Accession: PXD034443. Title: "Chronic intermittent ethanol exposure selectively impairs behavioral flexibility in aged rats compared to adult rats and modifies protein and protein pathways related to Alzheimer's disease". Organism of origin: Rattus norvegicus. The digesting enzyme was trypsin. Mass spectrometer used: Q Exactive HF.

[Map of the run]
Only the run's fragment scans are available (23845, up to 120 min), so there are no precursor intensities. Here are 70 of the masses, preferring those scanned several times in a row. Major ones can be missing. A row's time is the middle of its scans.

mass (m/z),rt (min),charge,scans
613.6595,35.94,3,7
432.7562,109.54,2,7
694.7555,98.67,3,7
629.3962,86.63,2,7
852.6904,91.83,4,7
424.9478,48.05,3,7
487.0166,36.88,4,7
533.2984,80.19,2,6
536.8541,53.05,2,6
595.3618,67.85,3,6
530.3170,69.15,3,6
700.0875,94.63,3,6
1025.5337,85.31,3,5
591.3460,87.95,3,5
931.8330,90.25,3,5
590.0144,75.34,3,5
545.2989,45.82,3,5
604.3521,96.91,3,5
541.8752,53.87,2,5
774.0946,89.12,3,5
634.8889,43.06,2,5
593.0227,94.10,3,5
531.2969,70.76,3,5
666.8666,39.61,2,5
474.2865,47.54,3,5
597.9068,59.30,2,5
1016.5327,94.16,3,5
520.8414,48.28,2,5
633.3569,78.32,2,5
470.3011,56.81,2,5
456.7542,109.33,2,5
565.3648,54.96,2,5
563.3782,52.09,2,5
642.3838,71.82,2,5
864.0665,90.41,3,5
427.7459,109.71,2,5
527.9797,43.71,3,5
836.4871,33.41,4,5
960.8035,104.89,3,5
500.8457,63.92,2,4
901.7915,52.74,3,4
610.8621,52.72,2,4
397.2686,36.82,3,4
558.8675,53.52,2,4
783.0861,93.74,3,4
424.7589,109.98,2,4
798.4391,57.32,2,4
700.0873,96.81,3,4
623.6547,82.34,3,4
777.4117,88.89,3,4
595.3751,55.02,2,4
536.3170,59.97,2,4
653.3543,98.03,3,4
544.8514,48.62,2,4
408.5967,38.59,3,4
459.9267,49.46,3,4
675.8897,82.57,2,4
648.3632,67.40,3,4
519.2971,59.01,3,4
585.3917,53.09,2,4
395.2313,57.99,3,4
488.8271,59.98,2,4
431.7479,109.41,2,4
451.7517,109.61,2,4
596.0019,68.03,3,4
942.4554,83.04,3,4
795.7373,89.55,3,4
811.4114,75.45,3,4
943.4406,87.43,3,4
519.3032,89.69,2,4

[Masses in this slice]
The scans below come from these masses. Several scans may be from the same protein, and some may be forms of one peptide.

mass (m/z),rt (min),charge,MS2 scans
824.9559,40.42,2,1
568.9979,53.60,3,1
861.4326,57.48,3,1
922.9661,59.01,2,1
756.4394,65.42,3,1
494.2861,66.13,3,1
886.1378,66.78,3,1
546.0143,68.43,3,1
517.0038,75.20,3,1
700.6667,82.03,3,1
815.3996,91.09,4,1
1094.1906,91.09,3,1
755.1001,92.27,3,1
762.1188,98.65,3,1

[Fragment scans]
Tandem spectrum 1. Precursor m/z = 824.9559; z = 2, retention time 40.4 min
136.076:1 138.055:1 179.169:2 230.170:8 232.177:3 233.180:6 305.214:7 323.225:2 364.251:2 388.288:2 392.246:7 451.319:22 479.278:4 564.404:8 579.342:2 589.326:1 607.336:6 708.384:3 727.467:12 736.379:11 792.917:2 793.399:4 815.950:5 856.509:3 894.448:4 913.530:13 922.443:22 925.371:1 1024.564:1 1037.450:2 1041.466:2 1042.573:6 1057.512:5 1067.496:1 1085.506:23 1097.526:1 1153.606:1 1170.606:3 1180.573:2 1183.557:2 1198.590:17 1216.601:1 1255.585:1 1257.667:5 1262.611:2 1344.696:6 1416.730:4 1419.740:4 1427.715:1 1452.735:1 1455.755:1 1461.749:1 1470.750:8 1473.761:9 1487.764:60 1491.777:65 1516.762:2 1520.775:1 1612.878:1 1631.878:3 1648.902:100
Proposed peptide: [+304.2071]-SSQEGEYIK[+304.2071]
Reliability: confident, 99%
Lower-ranked matches: none in contention
Ions assigned: {"imm. Y": 136.076, "whole tag": 305.214, "a(1)": 364.251, "b(1)": 392.246, "y(1)": 451.319, "b(2)": 479.278, "y(2)": 564.404, "a(3)": 579.342, "b(3)-H2O": 589.326, "b(3)": 607.336, "a(4)": 708.384, "y(3)": 727.467, "b(4)": 736.379, "b(5)": 793.399, "parent-H2O^2+": 815.950, "y(4)": 856.509, "a(6)": 894.448, "y(5)": 913.530, "b(6)": 922.443, "y(6)-H2O": 1024.564, "y(6)": 1042.573, "a(7)": 1057.512, "b(7)-H2O": 1067.496, "b(7)": 1085.506, "y(7)-NH3": 1153.606, "b(8)-H2O": 1180.573, "b(8)": 1198.590, "y(8)": 1257.667, "parent": 1648.902}

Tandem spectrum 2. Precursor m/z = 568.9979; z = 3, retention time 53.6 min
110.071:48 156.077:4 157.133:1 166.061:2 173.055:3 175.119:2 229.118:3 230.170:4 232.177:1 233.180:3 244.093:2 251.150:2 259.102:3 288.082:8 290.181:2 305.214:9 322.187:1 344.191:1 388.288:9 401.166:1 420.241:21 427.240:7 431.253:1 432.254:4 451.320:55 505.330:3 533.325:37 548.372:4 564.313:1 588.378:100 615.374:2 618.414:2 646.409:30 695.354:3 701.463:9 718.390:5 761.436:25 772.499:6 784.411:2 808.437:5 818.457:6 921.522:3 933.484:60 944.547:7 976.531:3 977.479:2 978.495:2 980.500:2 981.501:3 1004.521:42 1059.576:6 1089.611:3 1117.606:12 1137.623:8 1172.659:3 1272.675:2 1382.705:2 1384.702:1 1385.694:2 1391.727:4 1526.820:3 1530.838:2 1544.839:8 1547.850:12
Proposed peptide: [+304.2071]-DIIN[+0.9840]GDAIHK[+304.2071]
Reliability: confident, 99%
Lower-ranked matches: none in contention
Ions assigned: {"imm. H": 110.071, "internal-N[+0.9840]G": 173.055, "internal-IN[+0.9840]": 229.118, "internal-GDA": 244.093, "internal-IH": 251.150, "internal-N[+0.9840]GD": 288.082, "whole tag": 305.214, "internal-AIH": 322.187, "internal-IN[+0.9840]GD": 401.166, "b(1)": 420.241, "y(1)": 451.320, "a(2)": 505.330, "b(2)": 533.325, "y(2)": 588.378, "a(3)": 618.414, "b(3)": 646.409, "y(3)": 701.463, "b(4)": 761.436, "y(4)": 772.499, "b(5)": 818.457, "b(6)": 933.484, "y(6)": 944.547, "a(7)": 976.531, "b(7)": 1004.521, "y(7)": 1059.576, "a(8)": 1089.611, "b(8)": 1117.606, "y(8)": 1172.659}

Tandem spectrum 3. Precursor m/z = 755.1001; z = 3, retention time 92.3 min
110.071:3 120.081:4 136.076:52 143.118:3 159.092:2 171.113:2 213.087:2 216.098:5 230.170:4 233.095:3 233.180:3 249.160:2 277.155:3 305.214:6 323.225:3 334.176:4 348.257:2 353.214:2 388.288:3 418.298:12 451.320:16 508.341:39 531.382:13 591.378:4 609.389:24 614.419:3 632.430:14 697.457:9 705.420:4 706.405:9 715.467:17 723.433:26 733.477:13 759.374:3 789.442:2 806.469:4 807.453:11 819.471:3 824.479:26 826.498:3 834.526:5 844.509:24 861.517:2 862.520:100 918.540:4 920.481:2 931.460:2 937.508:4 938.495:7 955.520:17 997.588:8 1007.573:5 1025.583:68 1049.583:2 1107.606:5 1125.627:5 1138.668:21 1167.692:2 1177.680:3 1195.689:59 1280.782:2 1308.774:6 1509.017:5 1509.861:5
Proposed peptide: [+304.2071]-LLTTEYLGIMTNTGK[+304.2071]
Reliability: confident, 99%
Lower-ranked matches: none in contention
Ions assigned: {"imm. Y": 136.076, "internal-LG-CO": 143.118, "internal-LG": 171.113, "internal-TN": 216.098, "internal-MT": 233.095, "internal-YL-CO": 249.160, "internal-YL": 277.155, "whole tag": 305.214, "internal-YLG": 334.176, "y(4)-H2O^2+": 353.214, "b(1)": 418.298, "y(1)": 451.320, "y(2)": 508.341, "b(2)": 531.382, "y(3)-H2O": 591.378, "y(3)": 609.389, "b(3)-H2O": 614.419, "b(3)": 632.430, "y(4)-H2O": 705.420, "y(4)-NH3": 706.405, "b(4)-H2O": 715.467, "y(4)": 723.433, "b(4)": 733.477, "y(5)-H2O": 806.469, "y(5)-NH3": 807.453, "y(5)": 824.479, "a(5)": 834.526, "b(5)-H2O": 844.509, "b(5)": 862.520, "y(6)-H2O": 937.508, "y(6)-NH3": 938.495, "y(6)": 955.520, "a(6)": 997.588, "b(6)-H2O": 1007.573, "b(6)": 1025.583, "y(8)-H2O": 1107.606, "y(8)": 1125.627, "b(7)": 1138.668, "a(8)": 1167.692, "b(8)-H2O": 1177.680, "b(8)": 1195.689, "a(9)": 1280.782, "b(9)": 1308.774}

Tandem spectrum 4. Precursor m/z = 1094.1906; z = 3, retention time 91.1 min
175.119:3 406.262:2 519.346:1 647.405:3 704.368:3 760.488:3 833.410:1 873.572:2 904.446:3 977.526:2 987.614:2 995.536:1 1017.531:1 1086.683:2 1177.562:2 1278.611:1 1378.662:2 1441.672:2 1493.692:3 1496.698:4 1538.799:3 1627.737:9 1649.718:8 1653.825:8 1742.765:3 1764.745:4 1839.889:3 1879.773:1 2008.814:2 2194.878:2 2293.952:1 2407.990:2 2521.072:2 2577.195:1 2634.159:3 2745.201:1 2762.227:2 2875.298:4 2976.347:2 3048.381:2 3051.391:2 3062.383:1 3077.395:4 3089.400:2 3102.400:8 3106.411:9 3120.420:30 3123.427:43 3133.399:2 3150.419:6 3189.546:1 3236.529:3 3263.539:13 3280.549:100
Proposed peptide: [+304.2071]-TLQLLNVGEEDDGEYTC[+57.0215]LAENSLGSAR with a sodium ion in place of a proton (+21.982 Da); the site is not settled
Reliability: fairly confident, 90%
Lower-ranked matches: none in contention
Ions assigned: {"y(1)": 175.119, "b(1)": 406.262, "b(2)": 519.346, "b(3)": 647.405, "y(7)": 704.368, "b(4)": 760.488, "y(8)": 833.410, "b(5)": 873.572, "y(9)": 904.446, "b(6)": 987.614, "y(10)": 1017.531, "b(7)": 1086.683, "y(11)": 1177.562, "y(12)": 1278.611, "y(13)": 1441.672, "b(11)": 1538.799, "y(15)": 1627.737, "b(12)": 1653.825, "y(16)": 1742.765, "b(14)": 1839.889, "y(18)": 2008.814, "y(20)": 2194.878, "y(21)": 2293.952, "y(22)": 2407.990, "y(23)": 2521.072, "b(20)": 2577.195, "y(24)": 2634.159, "y(25)-NH3": 2745.201, "y(25)": 2762.227, "y(26)": 2875.298, "b(26)-NH3": 3089.400, "parent": 3280.549}

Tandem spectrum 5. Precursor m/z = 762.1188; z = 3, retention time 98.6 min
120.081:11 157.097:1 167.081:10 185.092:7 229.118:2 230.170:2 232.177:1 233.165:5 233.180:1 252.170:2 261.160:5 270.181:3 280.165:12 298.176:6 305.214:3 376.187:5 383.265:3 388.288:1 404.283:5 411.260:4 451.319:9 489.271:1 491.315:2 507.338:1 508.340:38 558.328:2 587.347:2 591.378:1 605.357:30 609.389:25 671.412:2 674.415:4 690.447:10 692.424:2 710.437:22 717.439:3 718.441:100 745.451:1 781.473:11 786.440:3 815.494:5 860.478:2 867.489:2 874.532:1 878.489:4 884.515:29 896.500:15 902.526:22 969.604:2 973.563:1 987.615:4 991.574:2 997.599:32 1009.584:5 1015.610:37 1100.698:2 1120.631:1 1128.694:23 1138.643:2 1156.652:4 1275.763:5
Proposed peptide: [+304.2071]-VSNIPSLIFLDATTGK[+304.2071]
Reliability: confident, 99%
Lower-ranked matches: none in contention
Ions assigned: {"imm. F": 120.081, "internal-PS-CO": 157.097, "internal-PS-H2O": 167.081, "internal-PS": 185.092, "internal-LD": 229.118, "internal-IF-CO": 233.165, "internal-IF": 261.160, "internal-IPS-H2O": 280.165, "internal-IPS": 298.176, "whole tag": 305.214, "internal-FLD": 376.187, "b(1)": 404.283, "internal-IPSL": 411.260, "y(1)": 451.319, "internal-IFLD": 489.271, "b(2)": 491.315, "y(2)": 508.340, "internal-PSLIF": 558.328, "b(3)-H2O": 587.347, "y(3)-H2O": 591.378, "b(3)": 605.357, "y(3)": 609.389, "internal-PSLIFL": 671.412, "a(4)": 690.447, "y(4)-H2O": 692.424, "y(4)": 710.437, "b(4)": 718.441, "y(5)": 781.473, "b(5)": 815.494, "a(6)": 874.532, "y(6)-H2O": 878.489, "b(6)-H2O": 884.515, "y(6)": 896.500, "b(6)": 902.526, "a(7)": 987.615, "y(7)-H2O": 991.574, "b(7)-H2O": 997.599, "y(7)": 1009.584, "b(7)": 1015.610, "a(8)": 1100.698, "b(8)": 1128.694, "y(8)-H2O": 1138.643, "y(8)": 1156.652, "b(9)": 1275.763}

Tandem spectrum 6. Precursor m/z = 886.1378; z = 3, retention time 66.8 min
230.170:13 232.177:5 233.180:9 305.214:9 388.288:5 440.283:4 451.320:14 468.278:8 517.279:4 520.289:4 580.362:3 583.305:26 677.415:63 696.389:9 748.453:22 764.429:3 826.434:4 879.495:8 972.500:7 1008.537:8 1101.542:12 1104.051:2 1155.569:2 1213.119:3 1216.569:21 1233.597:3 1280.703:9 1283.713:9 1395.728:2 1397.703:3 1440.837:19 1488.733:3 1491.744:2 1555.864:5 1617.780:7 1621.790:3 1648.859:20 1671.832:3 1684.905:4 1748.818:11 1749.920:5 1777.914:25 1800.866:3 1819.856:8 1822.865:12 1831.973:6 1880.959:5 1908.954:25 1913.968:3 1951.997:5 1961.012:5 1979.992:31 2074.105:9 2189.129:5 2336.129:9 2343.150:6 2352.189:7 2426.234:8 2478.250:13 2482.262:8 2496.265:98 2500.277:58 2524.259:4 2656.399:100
Proposed peptide: [+304.2071]-YDIEFEDK[+304.2071]EMAPEK[+304.2071]
Reliability: confident, 99%
Lower-ranked matches: none in contention
Ions assigned: {"whole tag": 305.214, "a(1)": 440.283, "y(1)": 451.320, "b(1)": 468.278, "y(2)": 580.362, "b(2)": 583.305, "y(3)": 677.415, "b(3)": 696.389, "y(4)": 748.453, "internal-K[+304.2071]EMA": 764.429, "y(5)": 879.495, "b(5)": 972.500, "y(6)": 1008.537, "b(6)": 1101.542, "b(7)": 1216.569, "y(7)": 1440.837, "y(8)": 1555.864, "b(8)": 1648.859, "y(9)": 1684.905, "a(9)": 1749.920, "b(9)": 1777.914, "y(10)": 1831.973, "a(10)": 1880.959, "b(10)": 1908.954, "a(11)": 1951.997, "y(11)": 1961.012, "b(11)": 1979.992, "y(12)": 2074.105, "y(13)": 2189.129, "parent": 2656.399}

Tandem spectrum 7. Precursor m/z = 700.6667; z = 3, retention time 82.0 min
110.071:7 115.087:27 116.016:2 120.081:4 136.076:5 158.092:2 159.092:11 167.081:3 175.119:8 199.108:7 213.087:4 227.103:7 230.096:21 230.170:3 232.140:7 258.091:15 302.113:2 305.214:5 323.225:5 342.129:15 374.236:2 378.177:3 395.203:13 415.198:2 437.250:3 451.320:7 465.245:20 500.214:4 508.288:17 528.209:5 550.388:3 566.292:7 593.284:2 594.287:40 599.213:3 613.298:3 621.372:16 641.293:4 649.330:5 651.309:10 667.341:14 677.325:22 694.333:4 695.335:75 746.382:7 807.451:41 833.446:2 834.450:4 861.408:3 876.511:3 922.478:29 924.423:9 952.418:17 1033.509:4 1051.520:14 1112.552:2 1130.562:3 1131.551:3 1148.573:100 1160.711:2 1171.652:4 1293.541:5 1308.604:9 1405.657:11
Proposed peptide: [+304.2071]-C[+57.0215]ETPC[+57.0215]PEDWLLYGR
Reliability: confident, 99%
Lower-ranked matches: none in contention
Ions assigned: {"imm. Y": 136.076, "y(1)-NH3": 158.092, "imm. W": 159.092, "y(1)": 175.119, "internal-TP": 199.108, "internal-PE": 227.103, "internal-PC[+57.0215]-CO": 230.096, "y(2)": 232.140, "internal-PC[+57.0215]": 258.091, "internal-DW": 302.113, "whole tag": 305.214, "internal-PED": 342.129, "y(3)-NH3": 378.177, "y(3)": 395.203, "internal-DWL": 415.198, "a(1)": 437.250, "b(1)": 465.245, "y(4)": 508.288, "internal-PEDW": 528.209, "a(2)": 566.292, "b(2)": 594.287, "internal-PC[+57.0215]PED": 599.213, "y(5)": 621.372, "internal-PEDWL": 641.293, "a(3)": 667.341, "b(3)-H2O": 677.325, "y(11)-H2O^2+": 694.333, "b(3)": 695.335, "y(6)": 807.451, "y(7)": 922.478, "a(5)": 924.423, "b(5)": 952.418, "y(8)-H2O": 1033.509, "y(8)": 1051.520, "y(9)-H2O": 1130.562, "y(9)-NH3": 1131.551, "y(9)": 1148.573, "b(8)": 1293.541, "y(10)": 1308.604, "y(11)": 1405.657}

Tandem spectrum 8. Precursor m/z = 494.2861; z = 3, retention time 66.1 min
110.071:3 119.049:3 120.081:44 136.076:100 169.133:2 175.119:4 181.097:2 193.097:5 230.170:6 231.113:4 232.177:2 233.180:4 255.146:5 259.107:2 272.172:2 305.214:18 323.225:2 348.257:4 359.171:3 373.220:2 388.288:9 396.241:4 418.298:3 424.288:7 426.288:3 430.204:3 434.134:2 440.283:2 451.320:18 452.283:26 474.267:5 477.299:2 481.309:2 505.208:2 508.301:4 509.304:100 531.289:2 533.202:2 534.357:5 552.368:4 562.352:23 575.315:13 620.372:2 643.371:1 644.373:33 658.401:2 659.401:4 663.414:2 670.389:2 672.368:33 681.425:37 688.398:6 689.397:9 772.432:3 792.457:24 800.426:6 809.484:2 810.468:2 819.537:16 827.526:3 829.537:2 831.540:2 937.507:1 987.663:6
Proposed peptide: [+304.2071]-FGYQFT[-18.0106]K[+304.2071]
Reliability: fairly confident, 85%
Lower-ranked matches: none in contention
Ions assigned: {"imm. F": 120.081, "imm. Y": 136.076, "internal-FT[-18.0106]": 231.113, "whole tag": 305.214, "internal-QFT[-18.0106]": 359.171, "y(4)-H2O^2+": 396.241, "a(1)": 424.288, "y(1)": 451.320, "b(1)": 452.283, "a(2)": 481.309, "b(2)": 509.304, "y(2)": 534.357, "a(3)": 644.373, "y(3)-H2O": 663.414, "b(3)": 672.368, "y(3)": 681.425, "a(4)": 772.432, "y(4)-NH3": 792.457, "b(4)": 800.426, "y(4)": 809.484}

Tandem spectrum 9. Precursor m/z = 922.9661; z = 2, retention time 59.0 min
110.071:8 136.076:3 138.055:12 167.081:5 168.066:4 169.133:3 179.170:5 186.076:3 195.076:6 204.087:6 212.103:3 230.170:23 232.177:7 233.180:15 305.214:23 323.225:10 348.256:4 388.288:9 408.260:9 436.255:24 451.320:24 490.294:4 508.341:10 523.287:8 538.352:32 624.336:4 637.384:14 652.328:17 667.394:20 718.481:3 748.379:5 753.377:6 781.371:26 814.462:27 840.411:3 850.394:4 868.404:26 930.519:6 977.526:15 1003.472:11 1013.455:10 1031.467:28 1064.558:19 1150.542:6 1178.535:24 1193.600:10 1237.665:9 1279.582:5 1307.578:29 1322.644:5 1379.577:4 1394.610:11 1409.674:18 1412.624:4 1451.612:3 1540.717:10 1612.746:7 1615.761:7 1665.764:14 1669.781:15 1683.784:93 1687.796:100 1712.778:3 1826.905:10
Proposed peptide: [+304.2071]-MSEESYFESK[+304.2071]
Reliability: confident, 99%
Lower-ranked matches: none in contention
Ions assigned: {"imm. Y": 136.076, "whole tag": 305.214, "a(1)": 408.260, "b(1)": 436.255, "y(1)": 451.320, "b(2)": 523.287, "y(2)": 538.352, "a(3)": 624.336, "b(3)": 652.328, "y(3)": 667.394, "a(4)": 753.377, "b(4)": 781.371, "y(4)": 814.462, "a(5)": 840.411, "b(5)-H2O": 850.394, "b(5)": 868.404, "y(5)": 977.526, "a(6)": 1003.472, "b(6)-H2O": 1013.455, "b(6)": 1031.467, "y(6)": 1064.558, "a(7)": 1150.542, "b(7)": 1178.535, "y(7)": 1193.600, "a(8)": 1279.582, "b(8)": 1307.578, "y(8)": 1322.644, "b(9)": 1394.610, "y(9)": 1409.674}

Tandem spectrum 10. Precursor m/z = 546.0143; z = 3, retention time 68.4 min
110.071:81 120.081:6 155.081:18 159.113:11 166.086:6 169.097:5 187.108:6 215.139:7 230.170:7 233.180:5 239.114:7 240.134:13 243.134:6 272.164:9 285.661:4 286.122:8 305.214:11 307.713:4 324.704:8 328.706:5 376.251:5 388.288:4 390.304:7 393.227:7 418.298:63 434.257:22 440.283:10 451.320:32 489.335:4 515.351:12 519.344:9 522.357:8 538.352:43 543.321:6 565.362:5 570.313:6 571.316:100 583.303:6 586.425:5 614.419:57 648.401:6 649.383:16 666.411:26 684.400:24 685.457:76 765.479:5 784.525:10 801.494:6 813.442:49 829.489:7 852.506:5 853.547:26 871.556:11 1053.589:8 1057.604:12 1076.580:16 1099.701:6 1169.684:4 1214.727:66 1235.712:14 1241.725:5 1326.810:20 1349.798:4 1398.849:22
Proposed peptide: [+304.2071]-LPVAVSVQSK[+304.2071]
Reliability: confident, 99%
Lower-ranked matches: none in contention
Ions assigned: {"whole tag": 305.214, "y(3)-H2O^2+": 324.704, "a(1)": 390.304, "b(1)": 418.298, "y(1)": 451.320, "b(2)": 515.351, "y(2)": 538.352, "a(3)": 586.425, "b(3)": 614.419, "y(3)-H2O": 648.401, "y(3)-NH3": 649.383, "y(3)": 666.411, "b(4)": 685.457, "y(4)": 765.479, "b(5)": 784.525, "y(5)": 852.506, "b(6)-H2O": 853.547, "b(6)": 871.556}

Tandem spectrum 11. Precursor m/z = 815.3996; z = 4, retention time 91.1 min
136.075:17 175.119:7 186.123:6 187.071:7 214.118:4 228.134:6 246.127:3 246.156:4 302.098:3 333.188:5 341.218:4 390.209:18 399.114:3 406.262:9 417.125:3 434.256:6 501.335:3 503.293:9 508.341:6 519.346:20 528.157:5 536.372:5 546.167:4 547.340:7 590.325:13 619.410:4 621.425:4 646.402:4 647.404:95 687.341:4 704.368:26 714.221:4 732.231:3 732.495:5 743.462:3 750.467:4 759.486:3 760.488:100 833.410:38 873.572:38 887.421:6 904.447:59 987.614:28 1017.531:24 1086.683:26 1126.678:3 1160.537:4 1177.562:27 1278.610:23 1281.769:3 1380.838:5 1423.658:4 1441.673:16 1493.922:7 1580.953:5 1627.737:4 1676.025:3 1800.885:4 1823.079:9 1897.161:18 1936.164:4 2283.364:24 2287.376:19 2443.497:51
Against scan 4, this peptide measures about 21.98 Da lighter. Recurring here: that scan's y(7), y(8), y(9), y(10), y(11), y(12), y(13) and y(15).
Proposed peptide: [+304.2071]-TLQLLNVGEEDDGEYTC[+57.0215]LAENSLGSAR
Reliability: confident, 99%
Lower-ranked matches: none in contention
Ions assigned: {"imm. Y": 136.075, "y(1)": 175.119, "internal-NV-CO": 186.123, "internal-GE": 187.071, "internal-NV": 214.118, "internal-LN": 228.134, "y(2)": 246.156, "internal-DGE": 302.098, "y(3)": 333.188, "internal-LLN": 341.218, "y(4)": 390.209, "b(1)": 406.262, "internal-EDDG": 417.125, "b(2)-H2O": 501.335, "y(5)": 503.293, "b(2)": 519.346, "y(6)": 590.325, "a(3)": 619.410, "b(3)": 647.404, "y(7)-NH3": 687.341, "y(7)": 704.368, "a(4)": 732.495, "b(4)-NH3": 743.462, "b(4)": 760.488, "y(8)": 833.410, "b(5)": 873.572, "y(9)-NH3": 887.421, "y(9)": 904.447, "b(6)": 987.614, "y(10)": 1017.531, "b(7)": 1086.683, "b(8)-NH3": 1126.678, "y(11)-NH3": 1160.537, "y(11)": 1177.562, "y(12)": 1278.610, "y(13)-H2O": 1423.658, "y(13)": 1441.673, "y(15)": 1627.737, "b(14)-NH3": 1800.885}

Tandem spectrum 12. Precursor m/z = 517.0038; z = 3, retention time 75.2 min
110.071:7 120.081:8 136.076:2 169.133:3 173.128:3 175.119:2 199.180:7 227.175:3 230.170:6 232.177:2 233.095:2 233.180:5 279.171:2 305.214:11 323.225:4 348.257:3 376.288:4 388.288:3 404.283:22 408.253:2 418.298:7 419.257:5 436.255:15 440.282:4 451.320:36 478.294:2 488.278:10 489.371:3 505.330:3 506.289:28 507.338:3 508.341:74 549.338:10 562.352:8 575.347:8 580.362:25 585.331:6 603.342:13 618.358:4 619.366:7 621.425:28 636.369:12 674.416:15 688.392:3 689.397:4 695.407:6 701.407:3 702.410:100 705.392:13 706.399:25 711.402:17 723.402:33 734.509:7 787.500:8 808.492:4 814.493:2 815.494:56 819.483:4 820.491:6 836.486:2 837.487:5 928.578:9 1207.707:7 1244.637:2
Proposed peptide: [+304.2071]-NSPVLLLGK[+304.2071]
Reliability: confident, 99%
Lower-ranked matches: none in contention
Ions assigned: {"internal-LL-CO": 199.180, "internal-LL": 227.175, "whole tag": 305.214, "b(1)": 419.257, "y(1)": 451.320, "a(2)": 478.294, "b(2)-H2O": 488.278, "b(2)": 506.289, "y(2)": 508.341, "a(3)": 575.347, "b(3)-H2O": 585.331, "b(3)": 603.342, "y(3)": 621.425, "a(4)": 674.416, "b(4)": 702.410, "y(4)": 734.509, "a(5)": 787.500, "b(5)": 815.494, "b(6)": 928.578}
Likely also present: [+304.2071]-MLSSIMEK[+304.2071] (3+), giving b(2) 549.338, y(2) 580.362, b(3) 636.369, y(3) 711.402, b(4) 723.402, b(5) 836.486

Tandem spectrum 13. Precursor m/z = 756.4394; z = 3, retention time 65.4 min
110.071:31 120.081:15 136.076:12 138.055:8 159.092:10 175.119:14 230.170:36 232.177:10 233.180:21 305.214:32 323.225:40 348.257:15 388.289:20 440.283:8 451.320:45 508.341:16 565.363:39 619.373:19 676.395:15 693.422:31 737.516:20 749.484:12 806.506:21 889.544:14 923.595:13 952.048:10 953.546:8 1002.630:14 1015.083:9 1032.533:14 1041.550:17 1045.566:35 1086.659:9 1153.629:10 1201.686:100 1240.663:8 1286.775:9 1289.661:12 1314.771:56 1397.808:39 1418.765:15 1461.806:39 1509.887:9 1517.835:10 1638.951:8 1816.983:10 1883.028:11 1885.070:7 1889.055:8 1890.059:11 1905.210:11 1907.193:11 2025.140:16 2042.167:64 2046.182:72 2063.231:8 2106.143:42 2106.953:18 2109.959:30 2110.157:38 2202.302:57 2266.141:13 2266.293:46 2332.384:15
Proposed peptide: [+304.2071]-K[+304.2071]WYDLM[+15.9949]IQNK[+304.2071]
Reliability: confident, 99%
Lower-ranked matches: none in contention
Ions assigned: {"imm. Y": 136.076, "imm. W": 159.092, "whole tag": 305.214, "y(1)": 451.320, "y(2)": 565.363, "y(3)-NH3": 676.395, "y(3)": 693.422, "b(1)": 737.516, "y(4)": 806.506, "y(5)-CH4SO": 889.544, "b(2)": 923.595, "y(5)": 953.546, "y(6)-CH4SO": 1002.630, "b(3)": 1086.659, "b(4)": 1201.686, "a(5)": 1286.775, "b(5)": 1314.771, "b(6)-CH4SO": 1397.808, "b(6)": 1461.806, "b(8)-CH4SO": 1638.951, "b(9)": 1816.983}

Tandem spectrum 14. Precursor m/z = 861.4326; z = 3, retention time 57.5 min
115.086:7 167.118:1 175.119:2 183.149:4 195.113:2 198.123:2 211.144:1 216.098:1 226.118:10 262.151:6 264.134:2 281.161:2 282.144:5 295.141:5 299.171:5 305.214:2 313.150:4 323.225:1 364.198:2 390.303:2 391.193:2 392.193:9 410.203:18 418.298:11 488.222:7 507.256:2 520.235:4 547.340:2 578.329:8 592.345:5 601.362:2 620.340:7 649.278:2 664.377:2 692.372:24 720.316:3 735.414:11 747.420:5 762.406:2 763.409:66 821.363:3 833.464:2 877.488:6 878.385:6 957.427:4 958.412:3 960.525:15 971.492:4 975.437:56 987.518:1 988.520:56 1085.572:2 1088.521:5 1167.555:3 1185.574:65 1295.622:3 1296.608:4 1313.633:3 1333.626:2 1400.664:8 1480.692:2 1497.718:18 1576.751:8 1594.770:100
Proposed peptide: [+304.2071]-LC[+57.0215]NAPQPPSQPLPGTAEEESR
Reliability: confident, 99%
Lower-ranked matches: none in contention
Ions assigned: {"internal-PP-CO": 167.118, "y(1)": 175.119, "internal-PL-CO": 183.149, "internal-PP": 195.113, "internal-PQ-CO": 198.123, "internal-PL": 211.144, "internal-SQ": 216.098, "internal-PQ": 226.118, "y(2)": 262.151, "internal-PPS-H2O": 264.134, "internal-PPS": 282.144, "internal-PSQ-H2O": 295.141, "whole tag": 305.214, "internal-PSQ": 313.150, "a(1)": 390.303, "y(3)": 391.193, "internal-QPPS": 410.203, "b(1)": 418.298, "y(9)^2+": 488.222, "internal-PQPPS": 507.256, "y(4)": 520.235, "b(2)": 578.329, "internal-PPSQPL": 620.340, "y(5)": 649.278, "a(3)": 664.377, "b(3)": 692.372, "y(6)": 720.316, "a(4)": 735.414, "b(4)": 763.409, "y(7)": 821.363, "y(8)": 878.385, "y(9)-H2O": 957.427, "y(9)-NH3": 958.412, "a(6)": 960.525, "b(6)-NH3": 971.492, "y(9)": 975.437, "b(6)": 988.520, "b(7)": 1085.572, "y(10)": 1088.521, "y(11)-H2O": 1167.555, "y(11)": 1185.574, "y(12)-H2O": 1295.622, "y(12)-NH3": 1296.608, "y(12)": 1313.633, "y(13)": 1400.664, "y(14)-NH3": 1480.692, "y(14)": 1497.718, "y(15)-H2O": 1576.751, "y(15)": 1594.770}

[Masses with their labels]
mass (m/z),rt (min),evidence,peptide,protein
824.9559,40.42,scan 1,[+304.2071]-SSQEGEYIK[+304.2071],Eml4
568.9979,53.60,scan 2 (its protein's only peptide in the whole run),[+304.2071]-DIIN[+0.9840]GDAIHK[+304.2071],Scai (rests on one peptide)
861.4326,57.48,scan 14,[+304.2071]-LC[+57.0215]NAPQPPSQPLPGTAEEESR,Eml4
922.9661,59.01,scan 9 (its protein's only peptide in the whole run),[+304.2071]-MSEESYFESK[+304.2071],Map3k20 (rests on one peptide)
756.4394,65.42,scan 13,[+304.2071]-K[+304.2071]WYDLM[+15.9949]IQNK[+304.2071],Aldh5a1
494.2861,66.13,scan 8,[+304.2071]-FGYQFT[-18.0106]K[+304.2071],Tmod2
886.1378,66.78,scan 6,[+304.2071]-YDIEFEDK[+304.2071]EMAPEK[+304.2071],L1cam
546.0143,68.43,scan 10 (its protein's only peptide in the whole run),[+304.2071]-LPVAVSVQSK[+304.2071],Nacad (rests on one peptide)
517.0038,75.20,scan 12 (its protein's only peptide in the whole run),[+304.2071]-NSPVLLLGK[+304.2071],Atg4c (rests on one peptide)
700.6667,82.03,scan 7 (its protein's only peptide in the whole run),[+304.2071]-C[+57.0215]ETPC[+57.0215]PEDWLLYGR,Clec2l (rests on one peptide)
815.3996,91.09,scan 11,[+304.2071]-TLQLLNVGEEDDGEYTC[+57.0215]LAENSLGSAR,L1cam
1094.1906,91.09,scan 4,"[+304.2071]-TLQLLNVGEEDDGEYTC[+57.0215]LAENSLGSAR plus a sodium ion in place of a proton (+21.982 Da), site not determined",L1cam
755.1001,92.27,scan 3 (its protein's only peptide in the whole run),[+304.2071]-LLTTEYLGIMTNTGK[+304.2071],Armc9 (rests on one peptide)
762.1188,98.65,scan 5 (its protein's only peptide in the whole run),[+304.2071]-VSNIPSLIFLDATTGK[+304.2071],Nxn (rests on one peptide)

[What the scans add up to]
- Scans 1 and 14: 2 peptides of Echinoderm microtubule-associated protein-like 4 (Eml4, A0A0G2K2Z0). These scans cover residues 231-239 and 905-925 of its 979 residues.
- Scans 4, 6 and 11: 2 peptides of Neural cell adhesion molecule L1 (L1cam, Q05695). These scans cover residues 295-321 and 647-660 of its 1259 residues.